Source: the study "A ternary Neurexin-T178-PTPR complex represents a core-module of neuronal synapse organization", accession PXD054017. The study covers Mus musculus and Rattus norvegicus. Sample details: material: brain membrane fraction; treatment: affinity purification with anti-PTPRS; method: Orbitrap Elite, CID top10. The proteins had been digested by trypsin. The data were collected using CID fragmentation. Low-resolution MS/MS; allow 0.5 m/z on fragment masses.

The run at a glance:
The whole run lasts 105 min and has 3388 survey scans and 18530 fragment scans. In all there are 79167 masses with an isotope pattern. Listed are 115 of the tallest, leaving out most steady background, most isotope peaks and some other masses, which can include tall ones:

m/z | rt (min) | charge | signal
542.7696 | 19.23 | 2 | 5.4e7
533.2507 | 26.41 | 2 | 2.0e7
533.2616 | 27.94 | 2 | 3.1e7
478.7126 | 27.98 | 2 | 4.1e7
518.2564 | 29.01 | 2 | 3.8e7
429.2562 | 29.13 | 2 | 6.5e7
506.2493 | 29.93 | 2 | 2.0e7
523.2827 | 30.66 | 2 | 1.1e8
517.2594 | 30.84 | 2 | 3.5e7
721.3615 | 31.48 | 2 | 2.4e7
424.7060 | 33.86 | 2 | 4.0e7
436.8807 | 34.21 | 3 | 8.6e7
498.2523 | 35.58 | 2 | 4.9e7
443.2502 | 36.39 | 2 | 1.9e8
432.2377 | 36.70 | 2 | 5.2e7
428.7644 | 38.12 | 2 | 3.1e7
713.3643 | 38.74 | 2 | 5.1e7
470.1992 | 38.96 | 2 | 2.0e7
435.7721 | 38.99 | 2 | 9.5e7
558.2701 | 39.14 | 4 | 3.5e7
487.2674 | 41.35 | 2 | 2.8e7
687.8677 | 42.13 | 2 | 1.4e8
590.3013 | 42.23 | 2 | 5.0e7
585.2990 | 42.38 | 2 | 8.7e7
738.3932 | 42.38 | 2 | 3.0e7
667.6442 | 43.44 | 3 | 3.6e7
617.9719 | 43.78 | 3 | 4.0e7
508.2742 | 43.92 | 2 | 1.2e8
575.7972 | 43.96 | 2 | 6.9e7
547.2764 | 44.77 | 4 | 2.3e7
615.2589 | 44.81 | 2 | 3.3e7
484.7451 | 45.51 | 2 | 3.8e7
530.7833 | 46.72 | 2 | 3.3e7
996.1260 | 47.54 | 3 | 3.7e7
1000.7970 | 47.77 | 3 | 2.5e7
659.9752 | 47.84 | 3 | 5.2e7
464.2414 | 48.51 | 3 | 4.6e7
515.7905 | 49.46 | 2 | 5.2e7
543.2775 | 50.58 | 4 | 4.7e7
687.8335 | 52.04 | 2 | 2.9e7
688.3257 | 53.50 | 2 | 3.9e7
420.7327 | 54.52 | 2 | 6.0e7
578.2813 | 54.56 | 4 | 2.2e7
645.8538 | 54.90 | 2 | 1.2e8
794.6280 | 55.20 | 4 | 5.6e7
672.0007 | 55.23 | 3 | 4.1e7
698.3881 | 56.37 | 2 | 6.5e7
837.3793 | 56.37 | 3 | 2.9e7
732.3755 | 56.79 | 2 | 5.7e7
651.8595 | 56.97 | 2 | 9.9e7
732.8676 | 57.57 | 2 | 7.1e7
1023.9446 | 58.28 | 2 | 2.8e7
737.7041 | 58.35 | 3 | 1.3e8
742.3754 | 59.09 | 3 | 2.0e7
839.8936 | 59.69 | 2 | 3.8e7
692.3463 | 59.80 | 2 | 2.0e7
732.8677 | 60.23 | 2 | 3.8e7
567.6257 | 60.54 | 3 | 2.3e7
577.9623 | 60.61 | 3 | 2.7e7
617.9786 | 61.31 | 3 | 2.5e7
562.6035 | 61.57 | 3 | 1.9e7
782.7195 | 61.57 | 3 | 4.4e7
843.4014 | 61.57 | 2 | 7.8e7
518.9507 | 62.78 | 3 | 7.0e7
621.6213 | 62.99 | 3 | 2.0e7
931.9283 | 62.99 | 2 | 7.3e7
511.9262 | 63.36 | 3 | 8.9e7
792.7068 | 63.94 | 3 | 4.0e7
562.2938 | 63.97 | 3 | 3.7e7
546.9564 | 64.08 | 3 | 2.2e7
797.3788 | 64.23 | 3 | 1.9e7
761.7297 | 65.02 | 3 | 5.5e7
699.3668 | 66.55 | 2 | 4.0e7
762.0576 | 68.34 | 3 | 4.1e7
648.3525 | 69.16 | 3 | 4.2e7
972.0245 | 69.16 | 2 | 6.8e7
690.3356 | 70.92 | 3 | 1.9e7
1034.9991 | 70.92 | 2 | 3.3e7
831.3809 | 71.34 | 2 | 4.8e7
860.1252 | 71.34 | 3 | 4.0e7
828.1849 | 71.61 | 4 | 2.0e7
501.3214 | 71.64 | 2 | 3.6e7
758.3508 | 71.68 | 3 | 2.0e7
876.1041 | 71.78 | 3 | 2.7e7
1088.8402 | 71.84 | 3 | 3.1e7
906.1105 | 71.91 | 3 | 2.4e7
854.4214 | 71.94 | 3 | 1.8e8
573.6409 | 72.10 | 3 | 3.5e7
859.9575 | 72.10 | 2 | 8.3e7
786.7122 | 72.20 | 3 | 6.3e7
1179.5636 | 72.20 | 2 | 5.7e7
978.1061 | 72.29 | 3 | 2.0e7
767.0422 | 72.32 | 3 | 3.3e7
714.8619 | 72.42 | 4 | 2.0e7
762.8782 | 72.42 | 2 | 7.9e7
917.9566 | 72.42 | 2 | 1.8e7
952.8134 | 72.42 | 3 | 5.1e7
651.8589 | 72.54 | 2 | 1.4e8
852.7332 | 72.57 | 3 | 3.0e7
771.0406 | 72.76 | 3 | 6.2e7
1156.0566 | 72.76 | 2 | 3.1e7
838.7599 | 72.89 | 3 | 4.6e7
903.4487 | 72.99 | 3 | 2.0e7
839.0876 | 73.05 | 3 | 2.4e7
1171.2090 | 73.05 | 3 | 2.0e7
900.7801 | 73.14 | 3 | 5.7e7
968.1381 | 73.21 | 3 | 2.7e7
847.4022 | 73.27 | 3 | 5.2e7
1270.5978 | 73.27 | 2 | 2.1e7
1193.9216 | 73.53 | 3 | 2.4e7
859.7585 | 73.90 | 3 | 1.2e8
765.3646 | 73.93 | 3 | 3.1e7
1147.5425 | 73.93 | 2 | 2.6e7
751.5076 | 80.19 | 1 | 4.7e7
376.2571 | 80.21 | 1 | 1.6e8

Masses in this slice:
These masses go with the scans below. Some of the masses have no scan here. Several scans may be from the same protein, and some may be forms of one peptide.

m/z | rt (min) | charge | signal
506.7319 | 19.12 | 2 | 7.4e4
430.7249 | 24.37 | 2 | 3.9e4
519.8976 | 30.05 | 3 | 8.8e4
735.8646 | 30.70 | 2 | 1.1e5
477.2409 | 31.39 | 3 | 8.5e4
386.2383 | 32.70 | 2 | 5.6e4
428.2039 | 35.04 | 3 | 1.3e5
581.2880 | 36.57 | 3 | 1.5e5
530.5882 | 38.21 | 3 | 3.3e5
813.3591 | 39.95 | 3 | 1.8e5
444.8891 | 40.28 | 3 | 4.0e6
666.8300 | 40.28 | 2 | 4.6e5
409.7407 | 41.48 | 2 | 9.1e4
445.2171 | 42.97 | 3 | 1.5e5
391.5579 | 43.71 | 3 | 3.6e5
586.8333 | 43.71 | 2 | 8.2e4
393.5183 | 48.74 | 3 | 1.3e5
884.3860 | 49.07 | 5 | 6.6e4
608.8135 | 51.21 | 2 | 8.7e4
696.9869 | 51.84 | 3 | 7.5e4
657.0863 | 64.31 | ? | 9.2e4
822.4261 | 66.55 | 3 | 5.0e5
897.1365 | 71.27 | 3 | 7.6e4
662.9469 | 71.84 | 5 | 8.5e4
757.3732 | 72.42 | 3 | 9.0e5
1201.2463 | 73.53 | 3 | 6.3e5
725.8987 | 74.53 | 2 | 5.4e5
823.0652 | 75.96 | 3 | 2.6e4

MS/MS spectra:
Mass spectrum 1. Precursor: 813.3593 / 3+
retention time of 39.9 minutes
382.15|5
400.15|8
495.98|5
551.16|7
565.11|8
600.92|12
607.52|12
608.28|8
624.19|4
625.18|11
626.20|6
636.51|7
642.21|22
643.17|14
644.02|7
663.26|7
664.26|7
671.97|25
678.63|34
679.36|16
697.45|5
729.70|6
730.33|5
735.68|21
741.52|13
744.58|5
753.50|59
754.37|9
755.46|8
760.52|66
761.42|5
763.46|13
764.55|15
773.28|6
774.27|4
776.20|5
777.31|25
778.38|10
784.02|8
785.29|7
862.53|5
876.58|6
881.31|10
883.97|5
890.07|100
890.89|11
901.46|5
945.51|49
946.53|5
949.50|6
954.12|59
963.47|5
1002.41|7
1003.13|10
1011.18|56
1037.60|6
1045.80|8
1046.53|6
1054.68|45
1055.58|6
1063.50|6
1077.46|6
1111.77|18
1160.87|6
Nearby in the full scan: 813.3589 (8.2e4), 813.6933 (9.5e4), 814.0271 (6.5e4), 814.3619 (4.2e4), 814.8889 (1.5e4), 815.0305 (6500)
Assignment: ESNSNQC(pam)VYAAHNSVVIDEC(cam)K - moderate, 75% / another sequence or form - very low, 25%
Source protein: Excitatory amino acid transporter 2 (Slc1a2, P43006, Mus musculus), if the peptide is right
Fragment ions: 551.16 is y_4; 763.46 is y_6; 862.53 is y_7; 949.50 is y_8; 1063.50 is y_9; 600.92 is y_10++; 671.97 is y_12++; 753.50 is y_13++; 890.07 is y_15++; 954.12 is y_16++; 1011.18 is y_17++; 1054.68 is y_18++; 1111.77 is y_19++; 741.52 is y_19+++; 400.15 is b_4-H2O; 642.21 is b_6-H2O; 679.36 is b_12-H2O++

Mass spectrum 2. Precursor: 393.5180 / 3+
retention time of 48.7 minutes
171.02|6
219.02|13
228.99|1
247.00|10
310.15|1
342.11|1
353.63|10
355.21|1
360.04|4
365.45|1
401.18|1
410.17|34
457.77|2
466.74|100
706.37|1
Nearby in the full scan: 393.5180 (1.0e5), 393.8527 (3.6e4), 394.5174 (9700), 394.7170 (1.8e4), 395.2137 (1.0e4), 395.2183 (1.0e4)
Assignment: DMLLSC(cam)HFR - very high, 99%
Source protein: Acid-sensing ion channel 1 (Asic1, Q6NXK8, Mus musculus)
Fragment ions: 353.63 is y_5++; 410.17 is y_6++; 466.74 is y_7++; 247.00 is b_2; 360.04 is b_3; 219.02 is a_2

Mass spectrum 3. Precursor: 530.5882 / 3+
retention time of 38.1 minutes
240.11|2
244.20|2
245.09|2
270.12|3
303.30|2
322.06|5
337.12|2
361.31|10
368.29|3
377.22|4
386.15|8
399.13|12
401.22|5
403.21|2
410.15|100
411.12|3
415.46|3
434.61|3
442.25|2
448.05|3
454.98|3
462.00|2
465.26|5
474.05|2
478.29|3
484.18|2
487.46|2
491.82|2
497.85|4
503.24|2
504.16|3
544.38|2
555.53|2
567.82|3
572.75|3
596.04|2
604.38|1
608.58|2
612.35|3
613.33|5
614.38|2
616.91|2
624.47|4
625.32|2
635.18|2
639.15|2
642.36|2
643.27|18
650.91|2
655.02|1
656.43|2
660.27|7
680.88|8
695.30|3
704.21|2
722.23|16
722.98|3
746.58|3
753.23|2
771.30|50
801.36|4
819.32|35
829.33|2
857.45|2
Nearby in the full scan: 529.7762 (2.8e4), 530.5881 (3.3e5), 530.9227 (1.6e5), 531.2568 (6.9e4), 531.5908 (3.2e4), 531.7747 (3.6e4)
Assignment: none found

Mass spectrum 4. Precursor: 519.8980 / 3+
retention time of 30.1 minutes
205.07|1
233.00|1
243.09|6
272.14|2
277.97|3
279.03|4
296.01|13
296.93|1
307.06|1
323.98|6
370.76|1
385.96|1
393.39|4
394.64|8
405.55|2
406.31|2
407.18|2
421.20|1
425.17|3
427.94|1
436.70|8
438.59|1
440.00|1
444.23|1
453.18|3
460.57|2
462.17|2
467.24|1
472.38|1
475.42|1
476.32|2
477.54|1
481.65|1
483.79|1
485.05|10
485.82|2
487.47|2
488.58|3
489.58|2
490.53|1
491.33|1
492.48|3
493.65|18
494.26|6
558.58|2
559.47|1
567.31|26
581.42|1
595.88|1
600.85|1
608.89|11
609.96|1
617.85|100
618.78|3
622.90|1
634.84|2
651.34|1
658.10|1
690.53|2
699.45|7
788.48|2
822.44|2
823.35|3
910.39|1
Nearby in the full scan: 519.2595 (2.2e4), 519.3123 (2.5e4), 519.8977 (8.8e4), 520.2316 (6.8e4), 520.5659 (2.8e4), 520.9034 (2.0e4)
Assignment: C(cam)YTFNSGQDGRPR - very high, 99%
Source protein: Acid-sensing ion channel 1 (Asic1, Q6NXK8, Mus musculus)
Fragment ions: 243.09 is y_4++; 393.39 is y_7++; 436.70 is y_8++; 493.65 is y_9++; 567.31 is y_10++; 617.85 is y_11++; 699.45 is y_12++; 323.98 is b_2; 425.17 is b_3; 608.89 is y_11-H2O++; 296.01 is a_2

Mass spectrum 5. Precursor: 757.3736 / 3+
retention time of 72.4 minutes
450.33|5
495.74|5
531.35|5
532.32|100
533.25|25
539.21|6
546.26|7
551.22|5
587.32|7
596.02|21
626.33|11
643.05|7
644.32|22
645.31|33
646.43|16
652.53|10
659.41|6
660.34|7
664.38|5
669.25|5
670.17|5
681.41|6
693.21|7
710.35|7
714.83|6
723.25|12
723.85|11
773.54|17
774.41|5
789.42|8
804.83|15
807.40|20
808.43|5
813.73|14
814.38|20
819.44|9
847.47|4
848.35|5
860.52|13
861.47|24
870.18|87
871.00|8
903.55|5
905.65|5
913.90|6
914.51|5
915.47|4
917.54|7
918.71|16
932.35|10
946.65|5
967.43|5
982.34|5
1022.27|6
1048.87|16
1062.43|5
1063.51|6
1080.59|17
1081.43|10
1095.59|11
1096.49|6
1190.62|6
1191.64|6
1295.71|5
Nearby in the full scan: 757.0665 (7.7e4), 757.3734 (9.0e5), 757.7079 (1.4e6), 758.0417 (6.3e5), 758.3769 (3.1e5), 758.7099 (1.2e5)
Assignment: LDSQSLYC(cam)ISADGSQLPLFR - very high, 99%
Source protein: NT-3 growth factor receptor (Ntrk3, Q6VNS1, Mus musculus)
Fragment ions: 532.32 is y_4; 645.31 is y_5; 773.54 is y_6; 860.52 is y_7; 917.54 is y_8; 1190.62 is y_11; 596.02 is y_11++; 652.53 is y_12++; 814.38 is y_14++; 913.90 is y_16++; 531.35 is b_5; 644.32 is b_6; 807.40 is b_7; 967.43 is b_8; 1080.59 is b_9; 870.18 is b_16++; 918.71 is b_17++; 1048.87 is b_19++; 626.33 is b_6-H2O; 789.42 is b_7-H2O; 1063.51 is b_9-NH3; 723.85 is y_13-NH3++ or y_13-H2O++; 533.25 is y_4 isotope; 646.43 is y_5 isotope; 774.41 is y_6 isotope; 808.43 is b_7 isotope; 1081.43 is b_9 isotope

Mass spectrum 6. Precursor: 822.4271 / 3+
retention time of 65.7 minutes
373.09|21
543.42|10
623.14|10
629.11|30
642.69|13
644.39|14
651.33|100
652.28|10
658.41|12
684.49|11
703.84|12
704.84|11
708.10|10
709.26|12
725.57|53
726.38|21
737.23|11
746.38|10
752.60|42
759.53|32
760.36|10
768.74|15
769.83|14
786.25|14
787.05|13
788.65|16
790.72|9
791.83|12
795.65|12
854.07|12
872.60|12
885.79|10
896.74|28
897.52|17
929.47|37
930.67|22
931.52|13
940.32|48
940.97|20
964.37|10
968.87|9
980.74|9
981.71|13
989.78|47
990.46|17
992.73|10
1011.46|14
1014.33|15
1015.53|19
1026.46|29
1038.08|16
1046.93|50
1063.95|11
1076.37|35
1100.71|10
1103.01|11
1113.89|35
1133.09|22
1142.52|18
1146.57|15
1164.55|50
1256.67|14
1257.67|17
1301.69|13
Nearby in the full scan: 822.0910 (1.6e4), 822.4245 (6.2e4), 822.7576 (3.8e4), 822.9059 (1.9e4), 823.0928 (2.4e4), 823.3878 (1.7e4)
Assignment: SLNVDGLHQSLPQFGITDVAPEK - very high, 99%
Source protein: Receptor-type tyrosine-protein phosphatase R (Ptprr, Q62132, Mus musculus)
Fragment ions: 373.09 is y_3; 543.42 is y_5; 658.41 is y_6; 759.53 is y_7; 872.60 is y_8; 929.47 is y_9; 1301.69 is y_12; 651.33 is y_12++; 708.10 is y_13++; 940.32 is y_17++; 968.87 is y_18++; 1026.46 is y_19++; 1133.09 is y_21++; 964.37 is b_9; 1164.55 is b_11; 768.74 is b_14++; 854.07 is b_16++; 1011.46 is b_19++; 1046.93 is b_20++; 1076.37 is y_10 or y_20++; 760.36 is y_7 isotope

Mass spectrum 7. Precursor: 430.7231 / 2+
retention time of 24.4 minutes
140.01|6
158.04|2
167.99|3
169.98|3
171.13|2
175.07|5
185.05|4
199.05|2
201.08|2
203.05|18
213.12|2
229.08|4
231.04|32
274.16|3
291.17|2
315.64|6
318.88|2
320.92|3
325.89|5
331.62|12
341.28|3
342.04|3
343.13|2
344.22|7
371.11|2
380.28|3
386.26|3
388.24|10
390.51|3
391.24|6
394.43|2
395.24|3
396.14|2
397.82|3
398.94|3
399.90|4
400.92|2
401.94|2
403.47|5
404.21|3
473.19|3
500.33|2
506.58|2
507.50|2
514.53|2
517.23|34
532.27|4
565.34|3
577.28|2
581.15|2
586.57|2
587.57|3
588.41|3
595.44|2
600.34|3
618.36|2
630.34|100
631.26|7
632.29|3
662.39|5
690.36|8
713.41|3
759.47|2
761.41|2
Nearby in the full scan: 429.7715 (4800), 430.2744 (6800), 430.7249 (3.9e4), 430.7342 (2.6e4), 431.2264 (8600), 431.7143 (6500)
Assignment: TEIENVR - high, 90%
Source protein: Voltage-gated potassium channel KCNC1 (Kcnc1, P15388, Mus musculus)
Fragment ions: 175.07 is y_1; 274.16 is y_2; 388.24 is y_3; 517.23 is y_4; 630.34 is y_5; 231.04 is b_2; 344.22 is b_3; 473.19 is b_4; 203.05 is a_2; 631.26 is y_5 isotope

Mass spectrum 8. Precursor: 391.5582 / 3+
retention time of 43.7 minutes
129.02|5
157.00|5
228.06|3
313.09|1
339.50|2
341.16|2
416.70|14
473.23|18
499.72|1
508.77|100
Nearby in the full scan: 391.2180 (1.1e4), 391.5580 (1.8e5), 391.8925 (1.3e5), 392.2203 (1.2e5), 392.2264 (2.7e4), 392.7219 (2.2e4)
Assignment: GVALSLDDVKR - high, 90%
Source protein: Acid-sensing ion channel 1 (Asic1, Q6NXK8, Mus musculus)
Fragment ions: 416.70 is y_7++; 473.23 is y_8++; 508.77 is y_9++; 339.50 is y_9+++; 228.06 is b_3; 341.16 is b_4; 129.02 is a_2

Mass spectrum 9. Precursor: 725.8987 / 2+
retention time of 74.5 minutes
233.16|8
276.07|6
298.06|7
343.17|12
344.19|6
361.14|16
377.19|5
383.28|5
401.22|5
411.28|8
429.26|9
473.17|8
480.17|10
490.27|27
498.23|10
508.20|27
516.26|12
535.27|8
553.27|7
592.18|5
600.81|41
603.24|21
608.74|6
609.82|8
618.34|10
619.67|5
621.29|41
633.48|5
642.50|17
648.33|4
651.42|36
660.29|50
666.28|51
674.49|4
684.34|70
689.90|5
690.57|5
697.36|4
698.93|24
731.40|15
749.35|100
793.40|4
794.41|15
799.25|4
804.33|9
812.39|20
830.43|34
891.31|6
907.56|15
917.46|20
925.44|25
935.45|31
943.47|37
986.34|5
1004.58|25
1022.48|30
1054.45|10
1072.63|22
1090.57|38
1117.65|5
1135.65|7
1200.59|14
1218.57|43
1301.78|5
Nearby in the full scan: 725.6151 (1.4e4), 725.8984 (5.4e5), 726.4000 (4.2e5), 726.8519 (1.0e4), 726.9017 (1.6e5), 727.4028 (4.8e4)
Assignment: LTTLSWQLFQTL - very high, 99%
Source protein: NT-3 growth factor receptor (Ntrk3, Q6VNS1, Mus musculus)
Fragment ions: 233.16 is y_2; 361.14 is y_3; 508.20 is y_4; 621.29 is y_5; 749.35 is y_6; 935.45 is y_7; 1022.48 is y_8; 1135.65 is y_9; 429.26 is b_4; 516.26 is b_5; 830.43 is b_7; 943.47 is b_8; 1090.57 is b_9; 1218.57 is b_10; 343.17 is y_3-H2O; 490.27 is y_4-H2O; 603.24 is y_5-H2O; 731.40 is y_6-H2O; 917.46 is y_7-H2O; 1117.65 is y_9-H2O; 298.06 is b_3-H2O; 411.28 is b_4-H2O; 498.23 is b_5-H2O; 684.34 is b_6-H2O; 812.39 is b_7-H2O; 925.44 is b_8-H2O; 1072.63 is b_9-H2O; 1200.59 is b_10-H2O; 1301.78 is b_11-H2O; 401.22 is a_4

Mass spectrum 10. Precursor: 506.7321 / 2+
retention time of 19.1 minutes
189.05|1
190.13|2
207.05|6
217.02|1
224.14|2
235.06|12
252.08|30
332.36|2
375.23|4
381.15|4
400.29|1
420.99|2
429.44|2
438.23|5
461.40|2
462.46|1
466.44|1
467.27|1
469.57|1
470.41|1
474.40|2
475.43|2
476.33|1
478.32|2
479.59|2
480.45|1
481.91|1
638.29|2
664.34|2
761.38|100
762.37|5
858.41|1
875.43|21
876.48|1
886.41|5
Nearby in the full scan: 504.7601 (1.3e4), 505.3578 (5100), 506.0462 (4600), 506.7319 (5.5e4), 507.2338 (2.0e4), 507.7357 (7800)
Assignment: HNPC(cam)ESLR - very high, 99%
Source protein: Acid-sensing ion channel 1 (Asic1, Q6NXK8, Mus musculus)
Fragment ions: 375.23 is y_3; 664.34 is y_5; 761.38 is y_6; 381.15 is y_6++; 875.43 is y_7; 438.23 is y_7++; 252.08 is b_2; 638.29 is b_5; 429.44 is y_7-H2O++; 235.06 is b_2-NH3; 762.37 is y_6 isotope; 876.48 is y_7 isotope

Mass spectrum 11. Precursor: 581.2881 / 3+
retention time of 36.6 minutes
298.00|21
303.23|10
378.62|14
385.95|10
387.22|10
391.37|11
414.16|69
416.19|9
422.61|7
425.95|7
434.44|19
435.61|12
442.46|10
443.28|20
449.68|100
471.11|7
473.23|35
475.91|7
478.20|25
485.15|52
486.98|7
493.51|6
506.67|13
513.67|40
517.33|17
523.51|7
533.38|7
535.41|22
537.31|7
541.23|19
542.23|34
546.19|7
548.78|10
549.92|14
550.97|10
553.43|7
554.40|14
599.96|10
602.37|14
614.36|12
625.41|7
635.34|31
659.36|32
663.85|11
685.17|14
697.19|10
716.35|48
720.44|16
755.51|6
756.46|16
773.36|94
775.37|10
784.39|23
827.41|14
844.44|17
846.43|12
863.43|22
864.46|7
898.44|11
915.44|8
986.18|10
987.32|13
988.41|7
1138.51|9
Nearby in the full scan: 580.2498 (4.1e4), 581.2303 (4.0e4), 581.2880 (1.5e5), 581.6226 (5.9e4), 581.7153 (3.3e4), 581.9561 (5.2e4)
Assignment: DRAEAAAAAAAGGGEGLQR - very high, 99%
Source protein: Adenylate cyclase type 2 (Adcy2, Q80TL1, Mus musculus)
Fragment ions: 303.23 is y_2; 416.19 is y_3; 473.23 is y_4; 602.37 is y_5; 659.36 is y_6; 716.35 is y_7; 773.36 is y_8; 387.22 is y_8++; 844.44 is y_9; 422.61 is y_9++; 915.44 is y_10; 614.36 is b_6; 685.17 is b_7; 827.41 is b_9; 414.16 is b_9++; 898.44 is b_10; 449.68 is b_10++; 485.15 is b_11++; 513.67 is b_12++; 542.23 is b_13++; 635.34 is b_15++; 663.85 is b_16++; 720.44 is b_17++; 784.39 is b_18++; 755.51 is y_8-H2O; 533.38 is b_13-H2O++; 775.37 is b_18-H2O++

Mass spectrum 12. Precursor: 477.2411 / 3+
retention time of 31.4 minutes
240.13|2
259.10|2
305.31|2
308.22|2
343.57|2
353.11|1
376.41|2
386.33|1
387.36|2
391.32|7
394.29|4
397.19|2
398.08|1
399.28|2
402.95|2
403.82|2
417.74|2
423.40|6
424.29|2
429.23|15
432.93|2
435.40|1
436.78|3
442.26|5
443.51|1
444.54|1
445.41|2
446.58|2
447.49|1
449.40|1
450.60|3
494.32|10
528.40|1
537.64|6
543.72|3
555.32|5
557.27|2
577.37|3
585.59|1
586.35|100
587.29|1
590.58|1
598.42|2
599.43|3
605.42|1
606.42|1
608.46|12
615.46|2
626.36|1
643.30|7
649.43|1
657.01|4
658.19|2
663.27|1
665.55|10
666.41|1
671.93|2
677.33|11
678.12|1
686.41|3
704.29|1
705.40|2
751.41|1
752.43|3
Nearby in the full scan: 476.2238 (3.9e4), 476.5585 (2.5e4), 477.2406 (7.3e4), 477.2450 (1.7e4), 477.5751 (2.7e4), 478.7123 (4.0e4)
Assignment: SGNPSSLGDIGNRR - very high, 99%
Source protein: Voltage-dependent L-type calcium channel subunit beta-3 (Cacnb3, P54285, Mus musculus)
Fragment ions: 445.41 is y_3; 615.46 is y_5; 394.29 is y_7++; 494.32 is y_9++; 586.35 is y_11++; 429.23 is y_12+++; 671.93 is y_13++

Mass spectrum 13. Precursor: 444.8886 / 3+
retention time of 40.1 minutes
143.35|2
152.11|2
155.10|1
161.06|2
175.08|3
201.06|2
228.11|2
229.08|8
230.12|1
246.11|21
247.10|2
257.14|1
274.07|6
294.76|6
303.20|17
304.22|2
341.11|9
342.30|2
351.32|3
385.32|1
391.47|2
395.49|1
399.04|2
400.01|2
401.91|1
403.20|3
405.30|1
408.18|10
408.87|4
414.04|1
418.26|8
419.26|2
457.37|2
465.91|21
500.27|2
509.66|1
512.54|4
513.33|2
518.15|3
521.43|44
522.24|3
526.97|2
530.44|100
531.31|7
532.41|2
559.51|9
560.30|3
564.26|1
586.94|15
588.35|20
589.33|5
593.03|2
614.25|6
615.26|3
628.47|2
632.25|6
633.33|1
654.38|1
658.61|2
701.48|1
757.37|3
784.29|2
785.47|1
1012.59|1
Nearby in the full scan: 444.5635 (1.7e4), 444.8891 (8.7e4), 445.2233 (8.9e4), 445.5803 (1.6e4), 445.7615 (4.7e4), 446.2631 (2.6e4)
Assignment: C(cam)LEDNLGIDKR - very high, 99%
Source protein: Excitatory amino acid transporter 2 (Slc1a2, P43006, Mus musculus)
Fragment ions: 175.08 is y_1; 303.20 is y_2; 152.11 is y_2++; 418.26 is y_3; 588.35 is y_5; 294.76 is y_5++; 351.32 is y_6++; 408.18 is y_7++; 465.91 is y_8++; 530.44 is y_9++; 586.94 is y_10++; 274.07 is b_2; 403.20 is b_3; 518.15 is b_4; 632.25 is b_5; 521.43 is y_9-H2O++; 614.25 is b_5-H2O; 246.11 is a_2; 419.26 is y_3 isotope; 589.33 is y_5 isotope; 615.26 is b_5-H2O isotope; 633.33 is b_5 isotope

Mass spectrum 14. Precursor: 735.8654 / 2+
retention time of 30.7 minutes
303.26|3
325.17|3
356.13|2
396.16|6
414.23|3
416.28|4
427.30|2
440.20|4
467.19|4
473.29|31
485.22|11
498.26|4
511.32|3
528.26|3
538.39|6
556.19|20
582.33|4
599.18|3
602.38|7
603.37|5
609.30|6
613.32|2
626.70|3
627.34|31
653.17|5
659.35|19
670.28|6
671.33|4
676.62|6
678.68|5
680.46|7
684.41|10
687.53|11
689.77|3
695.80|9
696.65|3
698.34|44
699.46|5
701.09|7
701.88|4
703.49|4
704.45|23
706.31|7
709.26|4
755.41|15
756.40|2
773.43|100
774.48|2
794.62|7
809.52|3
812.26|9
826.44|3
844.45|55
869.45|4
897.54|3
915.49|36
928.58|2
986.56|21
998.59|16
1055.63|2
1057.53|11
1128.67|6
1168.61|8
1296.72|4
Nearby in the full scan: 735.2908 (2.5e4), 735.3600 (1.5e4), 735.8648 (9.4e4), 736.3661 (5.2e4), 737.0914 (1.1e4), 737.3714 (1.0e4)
Relative to scan 11, this peptide measures about 271.13 Da lighter. The peaks in common include scan 11's y_2, y_3, y_4, y_5, y_6, y_8, y_9 and y_10. Shifted by that mass: scan 11's b_7 to 414.23 (b_5 here), b_9 to 556.19 (b_7 here), b_10 to 627.34 (b_8 here).
Assignment: AEAAAAAAAGGGEGLQR - very high, 99%
Source protein: Adenylate cyclase type 2 (Adcy2, Q80TL1, Mus musculus)
Fragment ions: 303.26 is y_2; 416.28 is y_3; 473.29 is y_4; 602.38 is y_5; 659.35 is y_6; 773.43 is y_8; 844.45 is y_9; 915.49 is y_10; 986.56 is y_11; 1057.53 is y_12; 1128.67 is y_13; 414.23 is b_5; 485.22 is b_6; 556.19 is b_7; 627.34 is b_8; 698.34 is b_9; 755.41 is b_10; 812.26 is b_11; 869.45 is b_12; 998.59 is b_13; 1055.63 is b_14; 1168.61 is b_15; 1296.72 is b_16; 826.44 is y_9-H2O; 897.54 is y_10-H2O; 325.17 is b_4-H2O; 396.16 is b_5-H2O; 467.19 is b_6-H2O; 538.39 is b_7-H2O; 609.30 is b_8-H2O; 680.46 is b_9-H2O; 528.26 is a_7; 774.48 is y_8 isotope

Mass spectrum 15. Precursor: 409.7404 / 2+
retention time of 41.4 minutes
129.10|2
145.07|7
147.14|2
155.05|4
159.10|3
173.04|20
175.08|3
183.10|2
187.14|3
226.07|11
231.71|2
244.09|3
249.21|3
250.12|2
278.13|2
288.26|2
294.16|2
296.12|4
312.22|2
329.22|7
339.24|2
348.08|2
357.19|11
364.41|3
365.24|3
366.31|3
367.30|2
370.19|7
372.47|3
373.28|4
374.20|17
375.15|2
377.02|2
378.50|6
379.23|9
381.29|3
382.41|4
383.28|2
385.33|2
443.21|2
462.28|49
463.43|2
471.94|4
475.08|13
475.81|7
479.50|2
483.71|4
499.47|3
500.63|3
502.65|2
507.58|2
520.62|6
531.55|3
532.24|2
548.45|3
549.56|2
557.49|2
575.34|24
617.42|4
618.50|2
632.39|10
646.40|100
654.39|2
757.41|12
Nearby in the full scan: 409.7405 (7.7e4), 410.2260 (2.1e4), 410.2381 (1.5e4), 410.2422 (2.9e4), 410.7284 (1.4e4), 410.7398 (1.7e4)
Assignment: ATALPAFK - very high, 99%
Source protein: Adenylate cyclase type 2 (Adcy2, Q80TL1, Mus musculus)
Fragment ions: 147.14 is y_1; 294.16 is y_2; 462.28 is y_4; 575.34 is y_5; 646.40 is y_6; 374.20 is y_7++; 173.04 is b_2; 244.09 is b_3; 357.19 is b_4; 129.10 is y_1-H2O; 155.05 is b_2-H2O; 226.07 is b_3-H2O; 339.24 is b_4-H2O; 654.39 is b_7-H2O; 145.07 is a_2; 329.22 is a_4; 463.43 is y_4 isotope

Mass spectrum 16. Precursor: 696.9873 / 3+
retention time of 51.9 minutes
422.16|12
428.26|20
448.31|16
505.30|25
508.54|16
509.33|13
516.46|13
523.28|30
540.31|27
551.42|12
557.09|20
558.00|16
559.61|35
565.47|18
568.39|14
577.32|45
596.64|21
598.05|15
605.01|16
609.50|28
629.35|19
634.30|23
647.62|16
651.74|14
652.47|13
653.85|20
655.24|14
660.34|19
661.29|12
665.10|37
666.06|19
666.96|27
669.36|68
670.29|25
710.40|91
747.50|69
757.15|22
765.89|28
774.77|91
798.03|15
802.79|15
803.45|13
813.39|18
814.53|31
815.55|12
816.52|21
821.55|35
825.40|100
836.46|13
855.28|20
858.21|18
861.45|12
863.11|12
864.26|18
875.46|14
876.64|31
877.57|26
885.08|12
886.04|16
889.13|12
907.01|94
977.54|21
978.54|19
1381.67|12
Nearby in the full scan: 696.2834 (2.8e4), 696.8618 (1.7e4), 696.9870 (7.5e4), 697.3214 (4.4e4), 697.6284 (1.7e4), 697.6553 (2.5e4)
Assignment: EFYTESDVNKEGLEC(cam)LR - very high, 99%
Source protein: Adenylate cyclase type 2 (Adcy2, Q80TL1, Mus musculus)
Fragment ions: 448.31 is y_3; 577.32 is y_4; 747.50 is y_6; 876.64 is y_7; 559.61 is y_9++; 609.50 is y_10++; 666.96 is y_11++; 710.40 is y_12++; 774.77 is y_13++; 825.40 is y_14++; 907.01 is y_15++; 821.55 is b_14++; 422.16 is b_3-H2O; 523.28 is b_4-H2O; 1381.67 is b_12-H2O; 757.15 is b_13++ or b_6

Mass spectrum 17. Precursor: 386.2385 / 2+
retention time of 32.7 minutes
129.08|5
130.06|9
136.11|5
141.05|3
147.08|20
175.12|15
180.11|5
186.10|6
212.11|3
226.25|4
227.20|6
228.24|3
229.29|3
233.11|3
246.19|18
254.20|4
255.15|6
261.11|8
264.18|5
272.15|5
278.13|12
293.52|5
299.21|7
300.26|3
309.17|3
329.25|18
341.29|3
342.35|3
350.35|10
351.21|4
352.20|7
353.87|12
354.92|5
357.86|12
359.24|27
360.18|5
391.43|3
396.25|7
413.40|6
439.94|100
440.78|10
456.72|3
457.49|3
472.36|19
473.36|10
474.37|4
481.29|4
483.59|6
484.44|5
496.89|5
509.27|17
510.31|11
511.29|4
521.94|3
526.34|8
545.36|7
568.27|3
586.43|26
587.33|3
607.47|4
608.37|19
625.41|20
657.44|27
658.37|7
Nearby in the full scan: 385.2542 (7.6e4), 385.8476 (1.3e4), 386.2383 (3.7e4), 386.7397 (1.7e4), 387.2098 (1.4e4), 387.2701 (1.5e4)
Assignment: GGANLLVK - very high, 99%
Source protein: Sodium channel protein type 1 subunit alpha (Scn1a, A2APX8, Mus musculus)
Fragment ions: 147.08 is y_1; 246.19 is y_2; 359.24 is y_3; 472.36 is y_4; 586.43 is y_5; 657.44 is y_6; 329.25 is y_6++; 357.86 is y_7++; 186.10 is b_3; 526.34 is b_6; 625.41 is b_7; 129.08 is y_1-H2O; 130.06 is y_1-NH3; 341.29 is y_3-H2O; 396.25 is b_5-NH3; 509.27 is b_6-NH3; 608.37 is b_7-NH3; 360.18 is y_3 isotope; 587.33 is y_5 isotope; 658.37 is y_6 isotope

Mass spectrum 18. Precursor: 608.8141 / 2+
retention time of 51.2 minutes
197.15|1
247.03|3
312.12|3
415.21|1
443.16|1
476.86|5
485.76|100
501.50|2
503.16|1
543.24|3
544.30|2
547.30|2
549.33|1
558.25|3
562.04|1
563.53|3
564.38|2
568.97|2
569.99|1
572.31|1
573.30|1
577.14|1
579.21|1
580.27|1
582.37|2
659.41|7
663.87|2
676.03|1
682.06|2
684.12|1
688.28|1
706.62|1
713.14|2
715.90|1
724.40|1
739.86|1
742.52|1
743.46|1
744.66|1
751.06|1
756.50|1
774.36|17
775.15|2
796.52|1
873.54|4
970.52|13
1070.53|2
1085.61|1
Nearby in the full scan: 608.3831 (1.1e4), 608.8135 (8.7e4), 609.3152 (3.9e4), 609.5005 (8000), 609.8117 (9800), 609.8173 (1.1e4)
Assignment: MDPVDGTQLLK - very high, 99%
Source protein: Metabotropic glutamate receptor 4 (Grm4, Q68EF4, Mus musculus)
Fragment ions: 659.41 is y_6; 774.36 is y_7; 873.54 is y_8; 970.52 is y_9; 485.76 is y_9++; 543.24 is y_10++; 247.03 is b_2; 558.25 is b_5; 1070.53 is b_10; 476.86 is y_9-H2O++

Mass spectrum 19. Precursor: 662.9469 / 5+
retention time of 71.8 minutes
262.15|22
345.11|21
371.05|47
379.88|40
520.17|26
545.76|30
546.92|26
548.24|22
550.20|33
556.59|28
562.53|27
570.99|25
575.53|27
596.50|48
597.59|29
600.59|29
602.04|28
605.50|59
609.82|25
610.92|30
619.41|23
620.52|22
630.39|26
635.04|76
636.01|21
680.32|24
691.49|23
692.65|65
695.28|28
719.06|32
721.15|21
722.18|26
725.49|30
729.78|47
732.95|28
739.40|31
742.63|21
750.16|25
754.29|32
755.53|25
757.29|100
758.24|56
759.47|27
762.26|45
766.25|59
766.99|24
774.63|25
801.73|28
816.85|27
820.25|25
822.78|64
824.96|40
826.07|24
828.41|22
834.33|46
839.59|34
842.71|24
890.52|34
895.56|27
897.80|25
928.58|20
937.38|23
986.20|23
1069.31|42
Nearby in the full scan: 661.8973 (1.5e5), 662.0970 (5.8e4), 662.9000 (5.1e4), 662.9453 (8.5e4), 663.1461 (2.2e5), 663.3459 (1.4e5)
Assignment: IITHPNFN(deam)GNTLDNDIMLIKLSSPATLNSR - very low, 25% / IITHPNFNGNTLDNDIMLIKLSSPATLN(deam)SR - very low, 15% / IITHPNFNGNTLDN(deam)DIMLIKLSSPATLNSR - very low, 10% / IITHPNFNGN(deam)TLDNDIMLIKLSSPATLNSR - very low, 5% / another sequence or form - low, 45%
The doubt is over which residue is modified.
Source protein: Trypsin (P00761, Sus scrofa), a common contaminant, if the peptide is right
Fragment ions, taking the likeliest candidate: 262.15 is y_2; 379.88 is y_7++; 937.38 is y_17++; 562.53 is b_5; 834.33 is b_15++; 1069.31 is b_19++; 828.41 is y_8-NH3; 822.78 is y_15++ or b_22+++

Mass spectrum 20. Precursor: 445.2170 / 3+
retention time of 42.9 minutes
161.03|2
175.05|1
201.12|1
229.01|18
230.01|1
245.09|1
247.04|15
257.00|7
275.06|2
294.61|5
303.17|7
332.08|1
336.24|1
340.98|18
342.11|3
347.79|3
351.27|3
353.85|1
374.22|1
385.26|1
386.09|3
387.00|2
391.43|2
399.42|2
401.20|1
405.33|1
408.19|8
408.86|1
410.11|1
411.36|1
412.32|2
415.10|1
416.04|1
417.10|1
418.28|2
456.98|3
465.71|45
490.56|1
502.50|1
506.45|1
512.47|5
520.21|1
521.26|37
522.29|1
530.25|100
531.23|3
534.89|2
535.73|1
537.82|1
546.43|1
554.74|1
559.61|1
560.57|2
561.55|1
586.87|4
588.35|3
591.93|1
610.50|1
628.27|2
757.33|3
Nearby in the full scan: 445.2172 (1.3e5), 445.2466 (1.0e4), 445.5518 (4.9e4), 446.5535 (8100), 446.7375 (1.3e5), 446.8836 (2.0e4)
Assignment: none found

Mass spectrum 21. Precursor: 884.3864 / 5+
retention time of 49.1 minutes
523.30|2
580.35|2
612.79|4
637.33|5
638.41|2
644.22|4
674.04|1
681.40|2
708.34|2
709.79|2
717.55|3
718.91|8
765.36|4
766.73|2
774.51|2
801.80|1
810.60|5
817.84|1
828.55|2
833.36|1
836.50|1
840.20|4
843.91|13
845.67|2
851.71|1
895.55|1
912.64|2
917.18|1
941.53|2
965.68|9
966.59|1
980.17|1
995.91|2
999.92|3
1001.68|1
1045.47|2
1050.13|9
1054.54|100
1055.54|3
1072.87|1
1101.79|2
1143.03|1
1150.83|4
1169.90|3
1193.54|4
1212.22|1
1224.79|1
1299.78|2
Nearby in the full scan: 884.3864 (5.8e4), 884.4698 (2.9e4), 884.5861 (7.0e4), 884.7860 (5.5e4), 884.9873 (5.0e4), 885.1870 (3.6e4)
Assignment: no confident match

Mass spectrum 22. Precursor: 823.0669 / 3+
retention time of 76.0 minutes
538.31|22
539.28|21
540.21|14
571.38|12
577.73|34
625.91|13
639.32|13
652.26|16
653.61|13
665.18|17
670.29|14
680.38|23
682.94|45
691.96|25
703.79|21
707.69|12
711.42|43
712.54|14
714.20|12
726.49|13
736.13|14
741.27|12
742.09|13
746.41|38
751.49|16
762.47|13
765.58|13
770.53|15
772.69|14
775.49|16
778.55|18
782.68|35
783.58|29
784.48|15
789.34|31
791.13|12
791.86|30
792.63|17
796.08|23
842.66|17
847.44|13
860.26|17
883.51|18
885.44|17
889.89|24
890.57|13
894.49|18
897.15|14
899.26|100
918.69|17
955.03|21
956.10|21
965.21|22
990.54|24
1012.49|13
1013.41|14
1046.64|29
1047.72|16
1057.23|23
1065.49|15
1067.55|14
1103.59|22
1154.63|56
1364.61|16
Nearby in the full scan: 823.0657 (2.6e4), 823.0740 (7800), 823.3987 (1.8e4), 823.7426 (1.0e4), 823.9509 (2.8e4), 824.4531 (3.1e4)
Assignment: unknown

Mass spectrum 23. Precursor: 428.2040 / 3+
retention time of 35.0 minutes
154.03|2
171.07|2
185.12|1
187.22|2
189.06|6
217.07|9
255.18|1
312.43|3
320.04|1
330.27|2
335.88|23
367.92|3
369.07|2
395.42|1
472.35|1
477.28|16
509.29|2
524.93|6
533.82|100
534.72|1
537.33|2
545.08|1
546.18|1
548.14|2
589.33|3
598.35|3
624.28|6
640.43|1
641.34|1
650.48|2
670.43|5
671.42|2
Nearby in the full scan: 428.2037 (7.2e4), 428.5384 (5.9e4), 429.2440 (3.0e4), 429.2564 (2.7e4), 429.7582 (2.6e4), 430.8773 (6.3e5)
Assignment: SELDTIDS(-h2o)QHR - moderate, 80% / another sequence or form - very low, 20%
Source protein: Excitatory amino acid transporter 2 (Slc1a2, P43006, Mus musculus), if the peptide is right
Fragment ions: 509.29 is y_4; 624.28 is y_5; 533.82 is y_9++; 598.35 is y_10++; 217.07 is b_2; 524.93 is y_9-H2O++; 589.33 is y_10-H2O++; 189.06 is a_2; 477.28 is y_8++ or b_9-H2O++

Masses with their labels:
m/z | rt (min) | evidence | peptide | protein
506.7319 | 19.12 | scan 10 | HNPC(cam)ESLR | Asic1
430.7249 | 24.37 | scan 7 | TEIENVR | Kcnc1
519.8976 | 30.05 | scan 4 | C(cam)YTFNSGQDGRPR | Asic1
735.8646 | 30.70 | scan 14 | AEAAAAAAAGGGEGLQR | Adcy2
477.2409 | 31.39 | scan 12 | SGNPSSLGDIGNRR | Cacnb3
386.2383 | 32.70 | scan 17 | GGANLLVK | Scn1a
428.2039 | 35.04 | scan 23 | SELDTIDS(-h2o)QHR (uncertain) | Slc1a2, if the peptide is right
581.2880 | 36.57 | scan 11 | DRAEAAAAAAAGGGEGLQR | Adcy2
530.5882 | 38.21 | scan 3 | unknown | -
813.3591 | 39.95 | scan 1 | ESNSNQC(pam)VYAAHNSVVIDEC(cam)K (uncertain) | Slc1a2, if the peptide is right
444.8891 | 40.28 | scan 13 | C(cam)LEDNLGIDKR | Slc1a2
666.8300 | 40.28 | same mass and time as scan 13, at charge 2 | C(cam)LEDNLGIDKR | Slc1a2
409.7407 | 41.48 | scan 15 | ATALPAFK | Adcy2
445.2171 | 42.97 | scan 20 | unknown | -
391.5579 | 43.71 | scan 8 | GVALSLDDVKR | Asic1
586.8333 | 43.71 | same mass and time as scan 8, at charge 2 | GVALSLDDVKR | Asic1
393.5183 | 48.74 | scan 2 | DMLLSC(cam)HFR | Asic1
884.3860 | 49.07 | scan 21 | unknown | -
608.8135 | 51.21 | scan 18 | MDPVDGTQLLK | Grm4
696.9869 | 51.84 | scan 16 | EFYTESDVNKEGLEC(cam)LR | Adcy2
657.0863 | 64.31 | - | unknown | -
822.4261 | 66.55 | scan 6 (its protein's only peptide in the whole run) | SLNVDGLHQSLPQFGITDVAPEK | Ptprr (rests on one peptide)
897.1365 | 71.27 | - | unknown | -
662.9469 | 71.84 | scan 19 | IITHPNFN(deam)GNTLDNDIMLIKLSSPATLNSR (only a guess) | Trypsin (P00761) of Sus scrofa, a contaminant, if the peptide is right
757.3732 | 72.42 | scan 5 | LDSQSLYC(cam)ISADGSQLPLFR | Ntrk3
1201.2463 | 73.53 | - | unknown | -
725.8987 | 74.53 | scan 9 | LTTLSWQLFQTL | Ntrk3
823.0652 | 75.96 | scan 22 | unknown | -

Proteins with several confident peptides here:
- Scans 2, 4, 8 and 10: 4 peptides of Acid-sensing ion channel 1 (Asic1, Q6NXK8, Mus musculus). These scans cover residues 167-175, 194-206 and 481-499 of its 526 residues.
- Scans 5 and 9: 2 peptides of NT-3 growth factor receptor (Ntrk3, Q6VNS1, Mus musculus). These scans cover residues 139-150 and 182-201 of its 825 residues.
- Scans 11, 14, 15 and 16: 4 peptides of Adenylate cyclase type 2 (Adcy2, Q80TL1, Mus musculus). These scans cover residues 9-27, 593-600 and 897-913 of its 1090 residues.